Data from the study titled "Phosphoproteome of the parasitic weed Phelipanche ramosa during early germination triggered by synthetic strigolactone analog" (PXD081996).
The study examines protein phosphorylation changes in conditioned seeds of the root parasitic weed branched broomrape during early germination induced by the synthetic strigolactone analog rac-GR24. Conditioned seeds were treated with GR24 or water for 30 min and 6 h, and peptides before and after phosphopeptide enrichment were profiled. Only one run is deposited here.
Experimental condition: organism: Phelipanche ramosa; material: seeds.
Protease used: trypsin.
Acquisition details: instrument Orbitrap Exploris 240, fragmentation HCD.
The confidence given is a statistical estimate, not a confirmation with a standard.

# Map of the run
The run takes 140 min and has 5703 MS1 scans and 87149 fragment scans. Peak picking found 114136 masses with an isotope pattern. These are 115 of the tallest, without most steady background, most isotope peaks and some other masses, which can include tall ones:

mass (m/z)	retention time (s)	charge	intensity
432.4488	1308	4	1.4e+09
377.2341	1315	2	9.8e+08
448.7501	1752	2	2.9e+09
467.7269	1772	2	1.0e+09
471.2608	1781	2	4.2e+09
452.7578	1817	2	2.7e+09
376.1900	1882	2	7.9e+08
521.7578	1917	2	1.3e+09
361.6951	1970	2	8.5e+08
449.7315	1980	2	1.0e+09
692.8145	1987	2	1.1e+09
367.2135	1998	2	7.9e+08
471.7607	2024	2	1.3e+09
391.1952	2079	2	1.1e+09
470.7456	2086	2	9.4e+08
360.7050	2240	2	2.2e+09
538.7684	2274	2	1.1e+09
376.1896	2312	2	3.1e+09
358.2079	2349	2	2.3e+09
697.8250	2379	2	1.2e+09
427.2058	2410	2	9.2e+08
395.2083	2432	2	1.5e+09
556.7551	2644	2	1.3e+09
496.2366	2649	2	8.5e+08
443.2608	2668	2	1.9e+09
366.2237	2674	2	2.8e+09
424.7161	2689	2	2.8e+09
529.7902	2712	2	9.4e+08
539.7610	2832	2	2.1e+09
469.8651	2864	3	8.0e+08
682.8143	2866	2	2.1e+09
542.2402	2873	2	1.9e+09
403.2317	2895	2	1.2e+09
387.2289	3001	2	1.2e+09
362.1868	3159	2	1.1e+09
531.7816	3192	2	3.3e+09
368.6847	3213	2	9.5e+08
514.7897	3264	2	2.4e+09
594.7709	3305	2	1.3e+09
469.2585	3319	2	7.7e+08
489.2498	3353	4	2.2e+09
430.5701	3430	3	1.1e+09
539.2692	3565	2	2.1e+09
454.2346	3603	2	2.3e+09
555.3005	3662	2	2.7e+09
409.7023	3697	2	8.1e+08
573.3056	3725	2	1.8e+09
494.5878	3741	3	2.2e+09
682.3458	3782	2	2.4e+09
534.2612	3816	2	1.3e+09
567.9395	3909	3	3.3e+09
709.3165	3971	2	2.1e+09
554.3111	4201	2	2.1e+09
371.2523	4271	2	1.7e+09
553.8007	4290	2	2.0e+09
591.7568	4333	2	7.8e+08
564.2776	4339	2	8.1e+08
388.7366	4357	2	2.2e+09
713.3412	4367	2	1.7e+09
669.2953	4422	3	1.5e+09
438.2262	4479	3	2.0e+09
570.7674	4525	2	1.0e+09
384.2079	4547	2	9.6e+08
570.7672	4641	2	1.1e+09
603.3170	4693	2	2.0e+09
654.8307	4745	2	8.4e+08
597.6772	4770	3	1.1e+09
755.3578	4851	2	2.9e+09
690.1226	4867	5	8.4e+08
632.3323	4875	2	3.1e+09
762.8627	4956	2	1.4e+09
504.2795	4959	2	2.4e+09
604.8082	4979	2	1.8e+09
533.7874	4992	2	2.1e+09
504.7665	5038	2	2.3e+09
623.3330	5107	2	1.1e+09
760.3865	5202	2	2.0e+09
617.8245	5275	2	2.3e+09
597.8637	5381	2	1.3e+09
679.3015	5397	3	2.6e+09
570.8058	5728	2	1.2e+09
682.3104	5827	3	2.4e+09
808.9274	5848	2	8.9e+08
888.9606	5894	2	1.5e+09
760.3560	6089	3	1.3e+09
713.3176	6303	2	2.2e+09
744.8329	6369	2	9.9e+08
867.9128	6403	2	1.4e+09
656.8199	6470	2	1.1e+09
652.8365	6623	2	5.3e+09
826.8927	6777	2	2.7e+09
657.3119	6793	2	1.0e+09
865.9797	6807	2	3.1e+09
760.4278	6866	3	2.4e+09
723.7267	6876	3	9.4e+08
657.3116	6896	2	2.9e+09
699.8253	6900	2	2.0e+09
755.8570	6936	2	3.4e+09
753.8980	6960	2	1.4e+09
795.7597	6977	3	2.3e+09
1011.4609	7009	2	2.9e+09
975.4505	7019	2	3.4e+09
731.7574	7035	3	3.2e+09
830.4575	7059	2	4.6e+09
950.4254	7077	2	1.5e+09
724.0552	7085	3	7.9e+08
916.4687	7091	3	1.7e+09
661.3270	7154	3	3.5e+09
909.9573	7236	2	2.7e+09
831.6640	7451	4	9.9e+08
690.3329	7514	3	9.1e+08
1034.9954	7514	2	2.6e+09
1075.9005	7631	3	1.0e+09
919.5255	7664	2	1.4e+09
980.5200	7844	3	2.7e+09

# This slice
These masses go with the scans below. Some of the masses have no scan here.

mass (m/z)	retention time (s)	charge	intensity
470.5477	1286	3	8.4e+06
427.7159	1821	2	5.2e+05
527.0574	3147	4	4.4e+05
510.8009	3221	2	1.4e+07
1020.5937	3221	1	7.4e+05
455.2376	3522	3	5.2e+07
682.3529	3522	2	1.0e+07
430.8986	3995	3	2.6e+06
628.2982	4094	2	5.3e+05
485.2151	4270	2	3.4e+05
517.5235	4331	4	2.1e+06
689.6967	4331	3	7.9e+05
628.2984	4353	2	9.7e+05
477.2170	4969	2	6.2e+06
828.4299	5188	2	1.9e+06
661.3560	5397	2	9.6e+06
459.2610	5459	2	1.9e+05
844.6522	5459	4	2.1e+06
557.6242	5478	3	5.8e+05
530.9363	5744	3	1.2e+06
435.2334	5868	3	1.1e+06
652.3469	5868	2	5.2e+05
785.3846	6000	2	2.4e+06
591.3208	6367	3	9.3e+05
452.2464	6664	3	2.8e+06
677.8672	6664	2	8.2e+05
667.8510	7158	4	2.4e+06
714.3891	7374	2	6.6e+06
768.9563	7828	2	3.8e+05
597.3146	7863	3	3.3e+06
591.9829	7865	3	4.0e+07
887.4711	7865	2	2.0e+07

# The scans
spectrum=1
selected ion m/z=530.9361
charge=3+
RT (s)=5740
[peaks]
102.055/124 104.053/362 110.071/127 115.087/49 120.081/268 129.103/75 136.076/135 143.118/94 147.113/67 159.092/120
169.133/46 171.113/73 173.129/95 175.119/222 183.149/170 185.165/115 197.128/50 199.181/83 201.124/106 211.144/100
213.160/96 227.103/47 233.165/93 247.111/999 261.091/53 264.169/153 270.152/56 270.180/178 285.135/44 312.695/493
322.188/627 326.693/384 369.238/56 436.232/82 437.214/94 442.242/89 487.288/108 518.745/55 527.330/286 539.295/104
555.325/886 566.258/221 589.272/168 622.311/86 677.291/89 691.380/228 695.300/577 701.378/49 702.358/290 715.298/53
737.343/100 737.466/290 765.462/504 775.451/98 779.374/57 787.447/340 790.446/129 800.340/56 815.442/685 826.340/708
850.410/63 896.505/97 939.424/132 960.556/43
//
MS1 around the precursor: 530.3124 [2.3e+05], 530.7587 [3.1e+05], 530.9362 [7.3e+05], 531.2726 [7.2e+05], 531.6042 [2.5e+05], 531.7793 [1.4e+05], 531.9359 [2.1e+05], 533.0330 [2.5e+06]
Labelled peaks: b5 (555.325), y6 (826.340), y2 (322.188), y5 (695.300), b7 (765.462), b6^2+ (326.693), immonium M (104.053), a7 (737.466), a5 (527.330), immonium F (120.081), y1 (175.119), y4 (566.258), int(LP-CO) (183.149), y7 (939.424), immonium E (102.055), int(LP) (211.144), b8 (896.505), y3 (437.214), int(GL-CO) (143.118), y5-H2O (677.291), b4 (442.242), int(GL) (171.113), y8^2+ (518.745), int(ME) (261.091), int(PLMEED) (715.298)
Best hit: LRDGLPLMEEDFR (0.99)

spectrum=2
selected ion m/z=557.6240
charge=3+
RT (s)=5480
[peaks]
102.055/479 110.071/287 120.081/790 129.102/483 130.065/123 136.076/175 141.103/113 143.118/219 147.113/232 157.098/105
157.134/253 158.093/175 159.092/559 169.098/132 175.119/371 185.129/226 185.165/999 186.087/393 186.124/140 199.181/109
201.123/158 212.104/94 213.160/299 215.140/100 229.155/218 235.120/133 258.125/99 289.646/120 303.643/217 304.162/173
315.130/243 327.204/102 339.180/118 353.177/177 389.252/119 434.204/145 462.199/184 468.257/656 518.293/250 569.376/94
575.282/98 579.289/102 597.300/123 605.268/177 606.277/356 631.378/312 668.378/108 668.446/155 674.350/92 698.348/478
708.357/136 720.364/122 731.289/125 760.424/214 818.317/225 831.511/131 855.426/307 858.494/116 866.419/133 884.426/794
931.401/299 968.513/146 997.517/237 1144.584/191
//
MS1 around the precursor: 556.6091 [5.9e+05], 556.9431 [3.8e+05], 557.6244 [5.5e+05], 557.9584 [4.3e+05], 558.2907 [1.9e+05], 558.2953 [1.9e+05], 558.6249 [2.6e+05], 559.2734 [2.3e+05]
Labelled peaks: a2 (185.165), y7 (884.426), immonium F (120.081), y4 (468.257), immonium W (159.092), y1-H2O (129.102), immonium E (102.055), y6 (698.348), int(NA) (186.087), b2 (213.160), immonium H (110.071), int(NAE) (315.130), y8 (997.517), y1 (147.113), y9 (1144.584), int(NAEF) (462.199), int(NA-CO) (158.093), y7-NH3^2+ (434.204), y7-H2O (866.419), int(PH) (235.120), y5 (597.300), y5-H2O (579.289), b3 (327.204), b6 (674.350)
Best hit: LVNAEFIWTEPHSK (0.99)

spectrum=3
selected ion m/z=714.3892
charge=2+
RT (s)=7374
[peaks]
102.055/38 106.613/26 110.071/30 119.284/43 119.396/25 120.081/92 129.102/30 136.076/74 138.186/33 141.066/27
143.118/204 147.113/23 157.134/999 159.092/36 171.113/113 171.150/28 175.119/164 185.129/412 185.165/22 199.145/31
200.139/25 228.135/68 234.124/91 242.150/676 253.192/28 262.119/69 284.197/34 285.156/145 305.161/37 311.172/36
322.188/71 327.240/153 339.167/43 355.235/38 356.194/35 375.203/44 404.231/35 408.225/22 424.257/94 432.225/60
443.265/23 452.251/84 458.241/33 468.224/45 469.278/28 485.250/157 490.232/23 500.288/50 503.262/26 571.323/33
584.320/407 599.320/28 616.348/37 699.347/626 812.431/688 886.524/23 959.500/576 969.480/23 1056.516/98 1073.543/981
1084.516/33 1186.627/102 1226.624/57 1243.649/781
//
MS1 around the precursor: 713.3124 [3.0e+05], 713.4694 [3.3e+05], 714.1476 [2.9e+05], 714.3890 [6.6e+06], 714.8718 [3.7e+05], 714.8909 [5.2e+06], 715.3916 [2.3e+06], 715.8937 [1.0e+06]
Labelled peaks: a2 (157.134), y8 (1073.543), y10 (1243.649), y6 (812.431), b3 (242.150), y5 (699.347), y7 (959.500), b2 (185.129), y4 (584.320), int(IG-CO) (143.118), y1 (175.119), y3 (485.250), a4 (327.240), int(GLN) (285.156), int(IG) (171.113), y9 (1186.627), y8-NH3 (1056.516), immonium F (120.081), int(NF-CO) (234.124), b5-NH3 (452.251), immonium Y (136.076), y2 (322.188), int(NF) (262.119), int(LN) (228.135), int(GLNF) (432.225), y10-NH3 (1226.624), y3-NH3 (468.224), int(LNF) (375.203), b4 (355.235), b6 (616.348), y2-NH3 (305.161), int(IGL) (284.197), b6-NH3 (599.320), b5 (469.278), int(LN-CO) (200.139), int(NFID) (490.232)
Best hit: AIGLNFIDVYFR (0.99)

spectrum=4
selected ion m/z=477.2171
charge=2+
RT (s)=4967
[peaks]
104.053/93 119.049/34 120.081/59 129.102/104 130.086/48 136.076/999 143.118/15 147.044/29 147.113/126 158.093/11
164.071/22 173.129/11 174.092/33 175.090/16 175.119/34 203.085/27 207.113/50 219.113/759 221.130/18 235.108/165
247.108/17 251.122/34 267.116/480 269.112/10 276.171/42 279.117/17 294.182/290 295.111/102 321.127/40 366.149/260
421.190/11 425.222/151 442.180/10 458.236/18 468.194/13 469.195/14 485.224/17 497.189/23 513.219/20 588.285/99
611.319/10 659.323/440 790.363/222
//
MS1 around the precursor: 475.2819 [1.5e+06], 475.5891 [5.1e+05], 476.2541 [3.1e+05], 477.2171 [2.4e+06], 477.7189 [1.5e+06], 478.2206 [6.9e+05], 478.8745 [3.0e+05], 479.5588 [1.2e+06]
Labelled peaks: immonium Y (136.076), a2 (267.116), y5 (659.323), y2 (294.182), b3 (366.149), y6 (790.363), int(AY) (235.108), y3 (425.222), y1 (147.113), y1-H2O (129.102), b2 (295.111), y4 (588.285), immonium M (104.053), immonium F (120.081), int(AY-CO) (207.113), y1-NH3 (130.086), y2-H2O (276.171), int(MF-CO) (251.122), int(MA) (203.085), int(MAYM) (497.189), int(AYMF) (513.219), int(MF) (279.117), int(MA-CO) (175.090), int(YMF) (442.180)
Best hit: YMAYMFK (0.99)

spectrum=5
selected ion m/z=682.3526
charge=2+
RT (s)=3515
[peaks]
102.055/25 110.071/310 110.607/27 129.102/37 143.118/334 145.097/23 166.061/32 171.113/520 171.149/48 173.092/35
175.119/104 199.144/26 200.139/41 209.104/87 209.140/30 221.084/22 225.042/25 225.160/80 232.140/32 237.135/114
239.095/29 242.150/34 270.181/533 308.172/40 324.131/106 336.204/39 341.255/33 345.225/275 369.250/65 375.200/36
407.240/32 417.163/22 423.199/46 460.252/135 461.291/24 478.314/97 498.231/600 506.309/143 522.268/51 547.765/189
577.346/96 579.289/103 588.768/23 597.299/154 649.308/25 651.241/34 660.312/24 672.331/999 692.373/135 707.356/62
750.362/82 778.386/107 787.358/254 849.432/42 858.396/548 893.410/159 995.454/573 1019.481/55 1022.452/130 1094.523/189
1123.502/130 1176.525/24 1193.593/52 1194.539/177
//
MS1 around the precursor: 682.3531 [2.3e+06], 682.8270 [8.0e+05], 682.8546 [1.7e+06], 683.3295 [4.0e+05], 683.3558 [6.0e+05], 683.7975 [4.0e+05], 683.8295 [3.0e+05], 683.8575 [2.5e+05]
Labelled peaks: y6 (672.331), y9^2+ (498.231), y9 (995.454), y8 (858.396), b3 (270.181), b2 (171.113), a2 (143.118), immonium H (110.071), y3 (345.225), y7 (787.358), y10 (1094.523), y10^2+ (547.765), y11^2+ (597.299), b5 (506.309), y4 (460.252), b7 (692.373), int(VH) (237.135), int(HAD) (324.131), y1 (175.119), a5 (478.314), b6 (577.346), int(HA) (209.104), b4 (369.250), b10 (1019.481), y11 (1193.593), int(VV-CO) (171.149), int(VHAD) (423.199), int(VHA) (308.172), int(VVH) (336.204), a4 (341.255), int(VVHA) (407.240), y2 (232.140), int(VH-CO) (209.140), int(VV) (199.144)
Best hit: AVVVHADPDDLGR (0.99)

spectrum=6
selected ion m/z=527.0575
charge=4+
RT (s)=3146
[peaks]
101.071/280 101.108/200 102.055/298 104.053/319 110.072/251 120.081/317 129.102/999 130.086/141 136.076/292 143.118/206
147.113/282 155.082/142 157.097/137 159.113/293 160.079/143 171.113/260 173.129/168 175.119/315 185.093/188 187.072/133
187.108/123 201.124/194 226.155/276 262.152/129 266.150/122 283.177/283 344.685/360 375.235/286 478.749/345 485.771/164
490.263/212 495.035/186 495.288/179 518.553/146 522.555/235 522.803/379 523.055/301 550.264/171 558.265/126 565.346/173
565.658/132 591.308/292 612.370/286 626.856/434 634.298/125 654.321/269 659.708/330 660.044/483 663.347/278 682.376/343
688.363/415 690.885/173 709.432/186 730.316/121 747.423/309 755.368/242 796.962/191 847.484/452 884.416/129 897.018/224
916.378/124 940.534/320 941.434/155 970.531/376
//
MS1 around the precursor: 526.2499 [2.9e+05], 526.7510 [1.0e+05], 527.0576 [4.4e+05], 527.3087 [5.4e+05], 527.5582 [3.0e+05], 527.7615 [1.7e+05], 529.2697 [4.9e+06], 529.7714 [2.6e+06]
Labelled peaks: y19^3+ 13C (660.044), y12^2+ (626.856), y6 (688.363), parent-NH3^4+ (522.803), y9 (970.531), y6^2+ (344.685), y13-NH3^2+ (682.376), y19^3+ (659.708), y18^2+ (940.534), y1 (175.119), parent-NH3^4+ 13C (523.055), y5 (591.308), y3 (375.235), int(GPK) (283.177), immonium Q (101.071), b2 (226.155), parent-H2O^4+ (522.555), y17^2+ (897.018), y4 (490.263), a1 (101.108), y19^4+ (495.035), b14^2+ (709.432), y19^4+ 13C (495.288), y13^2+ (690.885), y9^2+ (485.771), b3^2+ (157.097), y2 (262.152)
Best hit: KPSITVVQGPKPGKPTDLSR (0.99)

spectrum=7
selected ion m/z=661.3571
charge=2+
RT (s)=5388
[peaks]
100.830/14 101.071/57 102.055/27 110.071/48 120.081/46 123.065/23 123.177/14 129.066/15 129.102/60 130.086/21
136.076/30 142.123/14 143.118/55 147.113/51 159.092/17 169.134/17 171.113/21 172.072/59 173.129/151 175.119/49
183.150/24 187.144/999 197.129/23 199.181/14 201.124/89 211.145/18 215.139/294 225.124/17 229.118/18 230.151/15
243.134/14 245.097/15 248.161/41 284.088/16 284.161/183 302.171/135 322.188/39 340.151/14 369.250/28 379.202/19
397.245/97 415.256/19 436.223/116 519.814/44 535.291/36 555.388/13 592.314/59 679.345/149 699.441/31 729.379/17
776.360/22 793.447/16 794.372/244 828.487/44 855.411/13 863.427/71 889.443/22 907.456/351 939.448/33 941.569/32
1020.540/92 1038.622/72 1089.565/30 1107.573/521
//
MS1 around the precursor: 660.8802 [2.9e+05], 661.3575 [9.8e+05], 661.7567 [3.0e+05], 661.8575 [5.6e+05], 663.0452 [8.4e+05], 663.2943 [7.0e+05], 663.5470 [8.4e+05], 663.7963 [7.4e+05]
Labelled peaks: a2 (187.144), y11 (1107.573), y9 (907.456), b2 (215.139), y8 (794.372), b3-H2O (284.161), int(LS-CO) (173.129), y7 (679.345), b3 (302.171), y4 (436.223), b4-H2O (397.245), y10 (1020.540), int(LS) (201.124), y1-H2O (129.102), y6 (592.314), y1 (147.113), y2 (248.161), y5 (535.291), y11-H2O (1089.565), b2-H2O (197.129), y8-H2O (776.360), y9-H2O (889.443), y1-NH3 (130.086), y3 (379.202), b4 (415.256), int(ID) (229.118), y2-H2O (230.151)
Best hit: TLSIIDSGVGMTK (0.99)

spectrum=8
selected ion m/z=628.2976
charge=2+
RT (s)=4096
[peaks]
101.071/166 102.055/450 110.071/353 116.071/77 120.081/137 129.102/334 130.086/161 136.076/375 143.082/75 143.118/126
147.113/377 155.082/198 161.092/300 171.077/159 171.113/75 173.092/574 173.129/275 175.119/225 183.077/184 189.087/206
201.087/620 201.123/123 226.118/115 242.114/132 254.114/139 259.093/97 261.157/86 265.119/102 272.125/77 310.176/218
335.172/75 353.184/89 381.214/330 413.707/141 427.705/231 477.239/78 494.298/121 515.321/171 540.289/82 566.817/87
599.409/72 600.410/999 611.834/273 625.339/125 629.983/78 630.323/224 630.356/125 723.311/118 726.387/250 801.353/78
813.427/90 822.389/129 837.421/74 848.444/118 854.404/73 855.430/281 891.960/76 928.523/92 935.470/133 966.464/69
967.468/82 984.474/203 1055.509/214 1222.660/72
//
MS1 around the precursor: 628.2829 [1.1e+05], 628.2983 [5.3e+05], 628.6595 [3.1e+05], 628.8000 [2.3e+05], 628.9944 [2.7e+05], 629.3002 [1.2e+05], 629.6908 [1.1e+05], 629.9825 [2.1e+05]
Labelled peaks: no ion series assigned
Best hit: none found

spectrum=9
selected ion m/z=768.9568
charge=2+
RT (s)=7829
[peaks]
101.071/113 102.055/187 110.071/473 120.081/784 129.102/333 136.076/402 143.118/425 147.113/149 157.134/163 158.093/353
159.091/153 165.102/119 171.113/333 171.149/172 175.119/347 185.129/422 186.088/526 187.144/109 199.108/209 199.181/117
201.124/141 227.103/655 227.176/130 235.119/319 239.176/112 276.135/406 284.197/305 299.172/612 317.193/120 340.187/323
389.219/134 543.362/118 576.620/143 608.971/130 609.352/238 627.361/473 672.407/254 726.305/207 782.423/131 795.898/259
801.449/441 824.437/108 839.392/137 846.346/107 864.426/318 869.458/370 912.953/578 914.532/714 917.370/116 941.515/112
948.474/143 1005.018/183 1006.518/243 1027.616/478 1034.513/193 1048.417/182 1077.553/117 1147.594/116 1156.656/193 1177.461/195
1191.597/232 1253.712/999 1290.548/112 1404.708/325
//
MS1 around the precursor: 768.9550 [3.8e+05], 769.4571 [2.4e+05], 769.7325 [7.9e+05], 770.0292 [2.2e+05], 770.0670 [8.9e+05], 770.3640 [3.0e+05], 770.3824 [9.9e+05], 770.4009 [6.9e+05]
Labelled peaks: y11 (1253.712), y8 (914.532), y9 (1027.616), y11^2+ (627.361), y7 (801.449), a2 (143.118), y1-NH3 (158.093), y1 (175.119), b2 (171.113), int(LPE) (340.187), b3 (284.197), y6 (672.407), y10 (1156.656), immonium E (102.055), y3 (317.193), y5 (543.362)
Best hit: GILPEILEELLAAR (0.99)

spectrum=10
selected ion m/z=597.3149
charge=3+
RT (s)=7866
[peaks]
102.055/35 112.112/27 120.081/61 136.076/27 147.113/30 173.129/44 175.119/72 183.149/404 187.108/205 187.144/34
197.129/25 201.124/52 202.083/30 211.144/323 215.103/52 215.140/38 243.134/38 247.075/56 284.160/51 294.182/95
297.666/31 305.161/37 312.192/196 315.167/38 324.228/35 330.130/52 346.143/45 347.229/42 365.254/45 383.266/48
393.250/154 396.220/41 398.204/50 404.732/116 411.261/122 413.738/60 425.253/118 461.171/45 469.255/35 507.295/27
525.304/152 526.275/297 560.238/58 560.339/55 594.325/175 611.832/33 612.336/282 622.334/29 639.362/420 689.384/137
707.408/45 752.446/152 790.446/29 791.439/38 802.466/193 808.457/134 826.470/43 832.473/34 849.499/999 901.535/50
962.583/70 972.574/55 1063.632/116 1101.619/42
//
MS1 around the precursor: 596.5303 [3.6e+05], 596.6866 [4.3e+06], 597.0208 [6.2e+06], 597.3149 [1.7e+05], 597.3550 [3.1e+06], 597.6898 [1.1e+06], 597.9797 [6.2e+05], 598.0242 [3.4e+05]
Labelled peaks: a2 (187.108), y7 (802.466), y6 (689.384), y5 (560.339), y9 (972.574), b2 (215.103), b3 (330.130), y8 (901.535), y3 (347.229), y10 (1101.619), y4-NH3^2+ (215.140), immonium E (102.055), y1 (147.113)
Best hit: DVDM[+15.9949]VIEAVIENVSLK (0.90)

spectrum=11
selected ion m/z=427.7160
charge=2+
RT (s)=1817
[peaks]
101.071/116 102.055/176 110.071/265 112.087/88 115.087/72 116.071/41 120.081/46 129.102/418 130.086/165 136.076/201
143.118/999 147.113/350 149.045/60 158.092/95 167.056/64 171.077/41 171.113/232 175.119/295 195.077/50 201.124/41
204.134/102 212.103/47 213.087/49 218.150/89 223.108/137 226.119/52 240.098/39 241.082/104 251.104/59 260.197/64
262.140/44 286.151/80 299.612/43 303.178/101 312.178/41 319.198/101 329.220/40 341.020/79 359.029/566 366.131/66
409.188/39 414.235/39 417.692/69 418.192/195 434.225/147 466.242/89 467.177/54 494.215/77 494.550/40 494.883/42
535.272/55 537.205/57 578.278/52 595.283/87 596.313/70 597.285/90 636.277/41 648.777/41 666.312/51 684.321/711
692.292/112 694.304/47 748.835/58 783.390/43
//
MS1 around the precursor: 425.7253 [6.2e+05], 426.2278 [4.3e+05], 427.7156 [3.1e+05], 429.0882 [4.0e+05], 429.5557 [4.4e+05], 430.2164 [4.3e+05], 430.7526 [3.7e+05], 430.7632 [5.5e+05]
Labelled peaks: a2 (143.118), y6 (684.321), y1-H2O (129.102), y1 (147.113), b2 (171.113), immonium Y (136.076), y1-NH3 (130.086), y4 (434.225), int(SY-CO) (223.108), y3 (319.198), y5 (597.285), y2 (218.150), int(SYD) (366.131), int(SY) (251.104), int(SYDT) (467.177), y6-H2O (666.312), y7 (783.390), y2-NH3 (201.124)
Best hit: AVSYDTAK (0.99)

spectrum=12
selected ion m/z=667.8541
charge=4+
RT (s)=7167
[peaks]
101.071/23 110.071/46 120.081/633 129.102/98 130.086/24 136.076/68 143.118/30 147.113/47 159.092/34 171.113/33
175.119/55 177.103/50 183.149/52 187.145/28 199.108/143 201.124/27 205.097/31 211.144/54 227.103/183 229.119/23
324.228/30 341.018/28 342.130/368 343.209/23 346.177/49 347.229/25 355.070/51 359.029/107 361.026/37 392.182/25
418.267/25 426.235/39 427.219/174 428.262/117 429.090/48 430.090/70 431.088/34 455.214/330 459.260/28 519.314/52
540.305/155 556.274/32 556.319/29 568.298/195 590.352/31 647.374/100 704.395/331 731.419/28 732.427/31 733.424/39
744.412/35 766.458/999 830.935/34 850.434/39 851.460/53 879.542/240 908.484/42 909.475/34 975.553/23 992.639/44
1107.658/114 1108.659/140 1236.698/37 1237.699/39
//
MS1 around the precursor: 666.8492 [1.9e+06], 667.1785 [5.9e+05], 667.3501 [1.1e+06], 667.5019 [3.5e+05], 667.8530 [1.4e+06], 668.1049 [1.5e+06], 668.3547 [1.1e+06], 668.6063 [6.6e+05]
Labelled peaks: immonium F (120.081), y8 (704.395), b2 (199.108), y7 (647.374), y1-H2O (129.102), immonium Y (136.076), y9 (851.460), y5 (519.314), b3 (346.177), y1 (147.113), y10 (908.484), b7 (850.434), y9^2+ (426.235), b13^2+ (744.412), b17^2+ (909.475), a2 (171.113), b5-H2O (556.274), y6 (590.352), int(PII) (324.228), b4 (459.260), y4-NH3^2+ (201.124), y4 (418.267), y3 (347.229), int(IDY) (392.182), y1-NH3 (130.086)
Best hit: TPFIDYLKPIIADGDTGFGGATATVK (0.99)

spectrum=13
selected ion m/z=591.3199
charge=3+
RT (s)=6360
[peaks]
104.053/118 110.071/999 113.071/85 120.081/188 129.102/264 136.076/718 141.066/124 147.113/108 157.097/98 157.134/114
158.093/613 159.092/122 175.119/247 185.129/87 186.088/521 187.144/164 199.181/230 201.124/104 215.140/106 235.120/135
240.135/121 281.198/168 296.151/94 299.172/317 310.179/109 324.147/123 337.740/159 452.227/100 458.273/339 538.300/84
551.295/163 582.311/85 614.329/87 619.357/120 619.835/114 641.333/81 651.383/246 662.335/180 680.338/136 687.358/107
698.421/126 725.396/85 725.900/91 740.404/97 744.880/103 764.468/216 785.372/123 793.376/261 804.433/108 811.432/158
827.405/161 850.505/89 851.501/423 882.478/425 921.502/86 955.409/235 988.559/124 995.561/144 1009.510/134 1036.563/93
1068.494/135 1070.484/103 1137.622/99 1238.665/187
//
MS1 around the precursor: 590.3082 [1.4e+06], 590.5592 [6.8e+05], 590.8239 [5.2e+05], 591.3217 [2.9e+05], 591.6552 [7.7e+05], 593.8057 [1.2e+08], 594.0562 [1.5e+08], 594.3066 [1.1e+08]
Labelled peaks: immonium Y (136.076), a2 (129.102), y11 (1238.665), y11^2+ (619.835), y1 (147.113), y10 (1137.622), b2 (157.097), y9 (1036.563), y7 (850.505)
Best hit: VGYTITTN[+0.9840]ALDALYKK (0.75)

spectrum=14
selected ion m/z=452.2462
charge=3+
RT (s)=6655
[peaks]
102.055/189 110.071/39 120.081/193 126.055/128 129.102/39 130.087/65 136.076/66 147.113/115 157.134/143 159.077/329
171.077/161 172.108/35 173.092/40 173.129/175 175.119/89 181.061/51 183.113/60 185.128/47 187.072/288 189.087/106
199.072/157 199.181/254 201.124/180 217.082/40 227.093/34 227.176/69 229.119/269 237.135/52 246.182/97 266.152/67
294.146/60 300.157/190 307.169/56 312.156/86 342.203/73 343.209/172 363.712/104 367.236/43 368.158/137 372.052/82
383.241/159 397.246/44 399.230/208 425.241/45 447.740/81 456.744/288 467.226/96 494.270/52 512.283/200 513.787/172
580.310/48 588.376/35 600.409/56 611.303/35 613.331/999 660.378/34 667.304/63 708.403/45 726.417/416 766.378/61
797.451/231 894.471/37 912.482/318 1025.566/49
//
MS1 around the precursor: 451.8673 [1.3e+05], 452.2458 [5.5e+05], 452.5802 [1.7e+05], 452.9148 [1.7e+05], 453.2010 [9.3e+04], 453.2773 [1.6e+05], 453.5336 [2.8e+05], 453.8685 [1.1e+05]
Labelled peaks: y5 (613.331), y6 (726.417), int(DA-CO) (159.077), y8 (912.482), int(DA) (187.072), y8^2+ (456.744), int(LD) (229.119), int(LL-CO) (199.181), y7 (797.451), y7^2+ (399.230), y4 (512.283), int(LDA) (300.157), a1 (102.055), int(SL) (201.124), int(SL-CO) (173.129), y3 (383.241), b2-H2O (199.072), int(AL-CO) (157.134), int(TEH) (368.158), y1 (147.113), a2 (189.087), y6^2+ (363.712), y2 (246.182), int(TEHV) (467.226), b3-H2O (312.156), y8-H2O^2+ (447.740), int(LLD) (342.203), int(LL) (227.176), y1-NH3 (130.087), int(SL-H2O) (183.113), y5^2+ (307.169), y4-H2O (494.270), int(HV) (237.135), y9 (1025.566), int(AL) (185.128), b4-H2O (425.241), y6-H2O (708.403), b2 (217.082), immonium H (110.071), y1-H2O (129.102), y8-H2O (894.471), b6-H2O (611.303)
Best hit: ESLLDALTEHVK (0.99)

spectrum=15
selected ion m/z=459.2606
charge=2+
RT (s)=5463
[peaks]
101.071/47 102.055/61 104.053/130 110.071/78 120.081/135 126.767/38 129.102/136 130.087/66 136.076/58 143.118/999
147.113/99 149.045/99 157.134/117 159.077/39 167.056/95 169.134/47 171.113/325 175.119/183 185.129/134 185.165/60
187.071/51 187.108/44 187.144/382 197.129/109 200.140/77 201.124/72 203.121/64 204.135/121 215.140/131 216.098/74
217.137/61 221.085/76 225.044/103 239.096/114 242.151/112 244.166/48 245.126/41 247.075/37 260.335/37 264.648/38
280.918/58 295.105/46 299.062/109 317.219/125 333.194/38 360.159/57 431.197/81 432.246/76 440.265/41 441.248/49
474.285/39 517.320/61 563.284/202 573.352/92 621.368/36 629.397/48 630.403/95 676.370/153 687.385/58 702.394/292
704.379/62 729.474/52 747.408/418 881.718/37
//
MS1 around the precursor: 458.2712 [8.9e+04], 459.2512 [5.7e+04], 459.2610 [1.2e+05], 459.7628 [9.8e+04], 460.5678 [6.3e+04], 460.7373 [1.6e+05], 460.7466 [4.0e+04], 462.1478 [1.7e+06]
Labelled peaks: a2 (143.118), y7 (747.408), b2 (171.113), y5 (563.284), y6 (676.370), y1-H2O (129.102), int(IA) (185.129), immonium M (104.053), y3 (317.219), y2 (204.135), int(IA-CO) (157.134), b3 (242.151), y1 (147.113), int(ALMD) (431.197), y4 (432.246), y1-NH3 (130.087), int(LMD) (360.159), y2-NH3 (187.108), int(MD) (247.075)
Best hit: GIALMDIGK (0.99)

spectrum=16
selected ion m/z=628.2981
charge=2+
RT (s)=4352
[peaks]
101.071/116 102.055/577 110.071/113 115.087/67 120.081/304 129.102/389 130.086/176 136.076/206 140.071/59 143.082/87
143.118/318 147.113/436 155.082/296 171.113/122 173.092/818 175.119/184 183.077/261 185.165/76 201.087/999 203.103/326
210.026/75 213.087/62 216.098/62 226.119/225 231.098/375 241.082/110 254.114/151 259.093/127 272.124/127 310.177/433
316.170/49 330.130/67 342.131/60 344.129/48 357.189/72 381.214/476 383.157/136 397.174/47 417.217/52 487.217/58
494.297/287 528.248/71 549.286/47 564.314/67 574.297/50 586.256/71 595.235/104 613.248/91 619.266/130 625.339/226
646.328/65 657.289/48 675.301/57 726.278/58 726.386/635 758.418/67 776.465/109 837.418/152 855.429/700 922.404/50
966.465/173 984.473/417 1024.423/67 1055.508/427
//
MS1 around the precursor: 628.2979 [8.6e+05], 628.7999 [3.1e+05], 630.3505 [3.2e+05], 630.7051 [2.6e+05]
Labelled peaks: no ion series assigned
Best hit: unidentified

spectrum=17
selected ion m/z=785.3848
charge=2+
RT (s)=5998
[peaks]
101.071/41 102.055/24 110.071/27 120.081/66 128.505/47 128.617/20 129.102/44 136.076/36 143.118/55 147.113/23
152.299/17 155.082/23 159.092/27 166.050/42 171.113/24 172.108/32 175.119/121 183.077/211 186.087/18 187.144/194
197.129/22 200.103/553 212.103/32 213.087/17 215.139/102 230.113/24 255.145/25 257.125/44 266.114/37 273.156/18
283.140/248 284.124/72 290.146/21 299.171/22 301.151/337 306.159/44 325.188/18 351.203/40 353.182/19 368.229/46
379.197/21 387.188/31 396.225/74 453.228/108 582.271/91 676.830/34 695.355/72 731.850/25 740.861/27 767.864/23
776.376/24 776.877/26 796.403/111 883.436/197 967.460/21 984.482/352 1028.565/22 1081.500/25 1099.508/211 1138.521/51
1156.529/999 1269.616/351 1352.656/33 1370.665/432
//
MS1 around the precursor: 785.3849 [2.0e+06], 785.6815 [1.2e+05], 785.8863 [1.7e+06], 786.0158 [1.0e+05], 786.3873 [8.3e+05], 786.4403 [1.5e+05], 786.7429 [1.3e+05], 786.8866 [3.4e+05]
Labelled peaks: y10 (1156.529), b2 (200.103), y12 (1370.665), y8 (984.482), y11 (1269.616), b3 (301.151), b3-H2O (283.140), b2-NH3 (183.077), y9 (1099.508), y7 (883.436), int(TL-CO) (187.144), y1 (175.119), y6 (796.403), y3 (453.228), int(TL) (215.139), y4 (582.271), b4-H2O (396.225), b3-NH3 (284.124), y5 (695.355), immonium F (120.081), int(LG-CO) (143.118), y10-H2O (1138.521), y2 (306.159), immonium Q (101.071), y12-H2O^2+ (676.830), y12-H2O (1352.656), a2 (172.108), int(QT-H2O) (212.103), int(TLGD) (387.188), y13-H2O^2+ (740.861), parent-NH3^2+ (776.877), y9-H2O (1081.500), immonium E (102.055), int(QT) (230.113), parent-H2O^2+ (776.376), int(LG) (171.113), int(TL-H2O) (197.129), y8-NH3 (967.460), a3 (273.156)
Best hit: AQTLGDTSTLEFMR (0.99)

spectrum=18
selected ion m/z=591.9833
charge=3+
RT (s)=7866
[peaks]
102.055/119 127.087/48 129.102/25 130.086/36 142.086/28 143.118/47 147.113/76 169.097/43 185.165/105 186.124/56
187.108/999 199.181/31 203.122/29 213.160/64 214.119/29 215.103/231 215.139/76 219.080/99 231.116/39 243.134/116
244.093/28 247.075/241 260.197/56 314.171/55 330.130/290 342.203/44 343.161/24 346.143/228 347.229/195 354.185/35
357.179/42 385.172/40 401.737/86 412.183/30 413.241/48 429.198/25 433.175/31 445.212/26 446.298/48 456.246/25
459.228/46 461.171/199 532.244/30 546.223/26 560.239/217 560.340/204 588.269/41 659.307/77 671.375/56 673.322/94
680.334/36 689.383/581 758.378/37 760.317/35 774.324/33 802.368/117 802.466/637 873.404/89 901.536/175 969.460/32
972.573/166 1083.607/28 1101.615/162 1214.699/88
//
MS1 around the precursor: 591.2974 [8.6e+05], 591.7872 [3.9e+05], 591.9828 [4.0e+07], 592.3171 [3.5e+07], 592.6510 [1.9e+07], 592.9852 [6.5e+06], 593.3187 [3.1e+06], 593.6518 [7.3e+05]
Against scan 10, the neutral mass is about 15.99 Da lighter. The peaks in common include that scan's y1, y3, y5, y6, y7, y8, y9 and y10.
Labelled peaks: a2 (187.108), y7 (802.466), y6 (689.383), b3 (330.130), int(DM) (247.075), b2 (215.103), int(VDM) (346.143), b5 (560.239), y5 (560.340), b4 (461.171), y3 (347.229), y8 (901.536), y9 (972.573), y10 (1101.615), immonium E (102.055), b7 (802.368), int(IE) (243.134), int(VI-CO) (185.165), int(DM-CO) (219.080), b6 (673.322), b8 (873.404), y11 (1214.699), y7^2+ (401.737), y1 (147.113), y4-NH3^2+ (215.139), int(VI) (213.160), int(NV-CO) (186.124), y2 (260.197), y6-H2O (671.375), int(IEA) (314.171), y4 (446.298), int(VIEA) (413.241), int(DMVI) (459.228), int(VIE) (342.203), int(IEN) (357.179), int(MV) (231.116), y1-NH3 (130.086), a4 (433.175), a5 (532.244), int(NV) (214.119), int(MV-CO) (203.122), int(EN) (244.093), y10-H2O (1083.607), int(VDMV) (445.212), int(VIEN) (456.246), y1-H2O (129.102), int(ENV) (343.161)
Best hit: DVDMVIEAVIENVSLK (0.99)

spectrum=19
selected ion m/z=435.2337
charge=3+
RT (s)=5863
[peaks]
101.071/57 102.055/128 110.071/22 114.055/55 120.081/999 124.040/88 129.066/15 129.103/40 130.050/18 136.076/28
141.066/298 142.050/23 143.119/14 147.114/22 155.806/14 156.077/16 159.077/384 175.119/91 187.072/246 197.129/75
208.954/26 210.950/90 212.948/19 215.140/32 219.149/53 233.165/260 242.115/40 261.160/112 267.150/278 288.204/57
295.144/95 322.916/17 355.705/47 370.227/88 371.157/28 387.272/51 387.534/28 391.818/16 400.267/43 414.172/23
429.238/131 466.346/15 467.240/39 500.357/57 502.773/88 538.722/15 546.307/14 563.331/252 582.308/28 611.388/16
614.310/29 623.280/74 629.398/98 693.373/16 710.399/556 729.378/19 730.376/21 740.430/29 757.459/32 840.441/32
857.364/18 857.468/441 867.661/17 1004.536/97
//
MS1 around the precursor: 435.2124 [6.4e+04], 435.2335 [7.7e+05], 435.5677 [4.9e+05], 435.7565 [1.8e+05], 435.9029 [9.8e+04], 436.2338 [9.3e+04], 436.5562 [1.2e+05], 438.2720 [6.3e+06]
Labelled peaks: immonium F (120.081), y5 (710.399), y6 (857.468), a2 (159.077), int(FF-CO) (267.150), int(IF-CO) (233.165), y4 (563.331), b2 (187.072), y6^2+ (429.238), immonium E (102.055), int(IF) (261.160), y7 (1004.536), int(FF) (295.144), y7^2+ (502.773), y5^2+ (355.705), y3 (400.267), y1-H2O (129.103), int(FYR) (467.240), y6-NH3 (840.441), int(FFYR) (614.310), immonium Y (136.076), y1 (147.114), y5-NH3 (693.373), y4-NH3 (546.307)
Best hit: GEIFFFYRPK (0.99)

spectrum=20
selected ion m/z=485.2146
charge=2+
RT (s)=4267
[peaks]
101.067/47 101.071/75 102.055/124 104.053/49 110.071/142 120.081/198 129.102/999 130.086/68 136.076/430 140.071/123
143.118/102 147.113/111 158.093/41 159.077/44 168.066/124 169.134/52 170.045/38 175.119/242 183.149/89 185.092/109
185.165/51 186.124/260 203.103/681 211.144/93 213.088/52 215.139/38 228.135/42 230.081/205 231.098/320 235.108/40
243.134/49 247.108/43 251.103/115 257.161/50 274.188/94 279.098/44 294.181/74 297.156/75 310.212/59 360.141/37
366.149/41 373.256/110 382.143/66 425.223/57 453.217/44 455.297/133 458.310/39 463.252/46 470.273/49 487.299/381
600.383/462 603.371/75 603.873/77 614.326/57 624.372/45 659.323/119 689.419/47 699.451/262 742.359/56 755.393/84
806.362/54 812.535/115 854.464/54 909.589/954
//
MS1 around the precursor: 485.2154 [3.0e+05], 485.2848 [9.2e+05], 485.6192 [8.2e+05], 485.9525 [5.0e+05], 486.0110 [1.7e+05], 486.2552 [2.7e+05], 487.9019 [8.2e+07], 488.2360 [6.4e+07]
Compared with scan 4, the neutral mass is about 16.00 Da heavier. Recurring here: that scan's y1, y2, y3 and y5. Shifted by that mass: scan 4's b3 to 382.143, y6 to 806.362.
Labelled peaks: y1-H2O (129.102), immonium Y (136.076), immonium F (120.081), y5 (659.323), y1 (147.113), y2 (294.181), y1-NH3 (130.086), b3 (382.143), y3 (425.223), y6-CH4SO (742.359), y6 (806.362), immonium M (104.053), parent-CH4SO^2+ (453.217), b2-CH4SO (247.108)
Best hit: YM[+15.9949]AYMFK (0.90)
Probable co-eluting peptide: TEEGKPLVLNVVR (3+, m/z 485.29): y1 (175.119), b2 (231.098), y2 (274.188), b3 (360.141), y3 (373.256), y4 (487.299), y5 (600.383), y6 (699.451), b7 (755.393), y7 (812.535), b8 (854.464), y8 (909.589)

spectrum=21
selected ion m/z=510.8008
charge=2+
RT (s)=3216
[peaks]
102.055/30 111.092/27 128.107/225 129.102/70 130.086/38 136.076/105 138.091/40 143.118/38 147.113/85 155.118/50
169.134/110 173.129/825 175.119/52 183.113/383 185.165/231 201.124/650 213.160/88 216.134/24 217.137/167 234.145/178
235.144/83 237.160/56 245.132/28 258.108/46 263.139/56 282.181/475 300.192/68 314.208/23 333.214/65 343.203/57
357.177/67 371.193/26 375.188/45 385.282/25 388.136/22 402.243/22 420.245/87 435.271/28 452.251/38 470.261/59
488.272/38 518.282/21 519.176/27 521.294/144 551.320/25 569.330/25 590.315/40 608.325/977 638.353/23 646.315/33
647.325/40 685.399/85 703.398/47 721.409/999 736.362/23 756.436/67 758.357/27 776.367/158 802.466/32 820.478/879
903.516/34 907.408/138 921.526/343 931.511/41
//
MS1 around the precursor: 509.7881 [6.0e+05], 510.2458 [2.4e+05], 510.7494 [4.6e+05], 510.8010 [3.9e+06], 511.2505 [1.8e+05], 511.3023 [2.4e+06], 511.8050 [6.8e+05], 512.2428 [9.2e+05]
Labelled peaks: y7 (721.409), y6 (608.325), y8 (820.478), a2 (173.129), b2 (201.124), b3-H2O (282.181), b2-H2O (183.113), y9 (921.526), int(VI-CO) (185.165), y2 (234.145), y5 (521.294), int(VI) (213.160), y4 (420.245), y1 (147.113), y1-H2O (129.102), b3 (300.192), y3 (333.214), y7-H2O (703.398), int(STSV) (375.188), y6-H2O (590.315), y1-NH3 (130.086), y9-H2O (903.516), y8-H2O (802.466), y2-H2O (216.134), int(TVI) (314.208)
Best hit: VTVISTSVSK (0.99)

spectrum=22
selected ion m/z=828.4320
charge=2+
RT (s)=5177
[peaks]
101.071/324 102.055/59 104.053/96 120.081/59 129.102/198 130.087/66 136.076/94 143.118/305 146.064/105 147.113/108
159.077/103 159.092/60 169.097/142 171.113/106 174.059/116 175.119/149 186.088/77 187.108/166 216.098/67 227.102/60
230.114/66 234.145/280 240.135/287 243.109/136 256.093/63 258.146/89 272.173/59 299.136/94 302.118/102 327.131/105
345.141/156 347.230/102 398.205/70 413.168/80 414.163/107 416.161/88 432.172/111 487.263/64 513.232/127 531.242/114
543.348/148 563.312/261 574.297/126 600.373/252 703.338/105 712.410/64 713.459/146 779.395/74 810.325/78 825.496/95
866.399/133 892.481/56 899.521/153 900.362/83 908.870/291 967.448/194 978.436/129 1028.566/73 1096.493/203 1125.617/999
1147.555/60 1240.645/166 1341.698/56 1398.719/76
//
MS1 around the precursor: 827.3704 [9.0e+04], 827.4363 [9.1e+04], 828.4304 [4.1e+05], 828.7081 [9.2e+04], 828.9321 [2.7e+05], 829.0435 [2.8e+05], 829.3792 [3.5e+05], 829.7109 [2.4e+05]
Labelled peaks: b3-H2O (240.135), y2 (234.145), y6 (600.373), y1-H2O (129.102), y12 (1240.645), b2 (187.108), y9 (899.521), y5 (543.348), y7 (713.459), b2-H2O (169.097), y1 (147.113), y3 (347.230), b3 (258.146), int(EPDA) (413.168), y14 (1398.719), b5-H2O (398.205), int(SAG) (216.098), y1-NH3 (130.087), int(AGT) (230.114), immonium E (102.055), y13 (1341.698)
Best hit: VSAGTEPDADLGPVISK (0.99)

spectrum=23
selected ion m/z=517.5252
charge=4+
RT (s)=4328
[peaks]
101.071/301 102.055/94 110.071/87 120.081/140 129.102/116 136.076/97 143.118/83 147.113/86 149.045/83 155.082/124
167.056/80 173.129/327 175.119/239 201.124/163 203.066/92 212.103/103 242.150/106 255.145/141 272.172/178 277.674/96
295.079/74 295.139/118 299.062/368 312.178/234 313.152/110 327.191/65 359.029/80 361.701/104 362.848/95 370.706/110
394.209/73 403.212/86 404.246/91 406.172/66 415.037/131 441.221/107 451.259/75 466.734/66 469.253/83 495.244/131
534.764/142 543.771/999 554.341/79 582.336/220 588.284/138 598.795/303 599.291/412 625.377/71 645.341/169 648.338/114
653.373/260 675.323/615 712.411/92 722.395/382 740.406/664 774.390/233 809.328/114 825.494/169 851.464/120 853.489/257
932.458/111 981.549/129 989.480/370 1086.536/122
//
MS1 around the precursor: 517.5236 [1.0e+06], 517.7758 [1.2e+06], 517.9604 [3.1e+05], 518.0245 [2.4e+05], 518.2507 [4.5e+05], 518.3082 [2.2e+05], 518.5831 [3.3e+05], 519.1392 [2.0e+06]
Labelled peaks: y10^2+ (543.771), b8 (740.406), y5 (675.323), y11-NH3^2+ (599.291), b8-H2O (722.395), y9 (989.480), int(SI-CO) (173.129), y11-H2O^2+ (598.795), immonium Q (101.071), b7 (653.373), b9 (853.489), y1 (175.119), y2 (312.178), y6 (774.390), b6 (582.336), a9 (825.494), int(SI) (201.124), y10-H2O^2+ (534.764), immonium F (120.081), y4 (588.284), y9^2+ (495.244), b10 (981.549), int(PG) (155.082), y10 (1086.536), y8 (932.458), int(PGGT) (313.152), b8^2+ (370.706), y3 (441.221), int(IQ) (242.150), b8-H2O^2+ (361.701), int(PGG) (212.103), y10^3+ (362.848), immonium E (102.055), a8 (712.411), immonium H (110.071), b5 (469.253), a6 (554.341), a7 (625.377), y8^2+ (466.734), b7^2+ (327.191)
Best hit: GGRPTLASIQPGGTVSFEHR (0.99)

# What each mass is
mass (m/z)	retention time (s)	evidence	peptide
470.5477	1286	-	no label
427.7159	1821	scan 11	AVSYDTAK
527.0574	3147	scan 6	KPSITVVQGPKPGKPTDLSR
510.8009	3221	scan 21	VTVISTSVSK
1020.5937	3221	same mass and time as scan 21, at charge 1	VTVISTSVSK
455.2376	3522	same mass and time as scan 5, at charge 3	AVVVHADPDDLGR
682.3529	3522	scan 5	AVVVHADPDDLGR
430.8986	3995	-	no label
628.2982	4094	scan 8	no label
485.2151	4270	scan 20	YM[+15.9949]AYMFK
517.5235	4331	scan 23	GGRPTLASIQPGGTVSFEHR
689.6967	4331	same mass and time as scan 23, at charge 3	GGRPTLASIQPGGTVSFEHR
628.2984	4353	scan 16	no label
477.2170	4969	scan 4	YMAYMFK
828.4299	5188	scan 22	VSAGTEPDADLGPVISK
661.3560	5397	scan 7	TLSIIDSGVGMTK
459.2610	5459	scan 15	GIALMDIGK
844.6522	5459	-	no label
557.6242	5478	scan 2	LVNAEFIWTEPHSK
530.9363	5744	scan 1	LRDGLPLMEEDFR
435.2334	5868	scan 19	GEIFFFYRPK
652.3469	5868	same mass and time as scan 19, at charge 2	GEIFFFYRPK
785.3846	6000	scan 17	AQTLGDTSTLEFMR
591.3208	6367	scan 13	VGYTITTN[+0.9840]ALDALYKK (uncertain)
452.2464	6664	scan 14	ESLLDALTEHVK
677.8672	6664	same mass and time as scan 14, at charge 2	ESLLDALTEHVK
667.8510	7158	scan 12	TPFIDYLKPIIADGDTGFGGATATVK
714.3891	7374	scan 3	AIGLNFIDVYFR
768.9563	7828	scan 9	GILPEILEELLAAR
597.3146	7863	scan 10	DVDM[+15.9949]VIEAVIENVSLK
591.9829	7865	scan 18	DVDMVIEAVIENVSLK
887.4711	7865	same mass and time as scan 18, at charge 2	DVDMVIEAVIENVSLK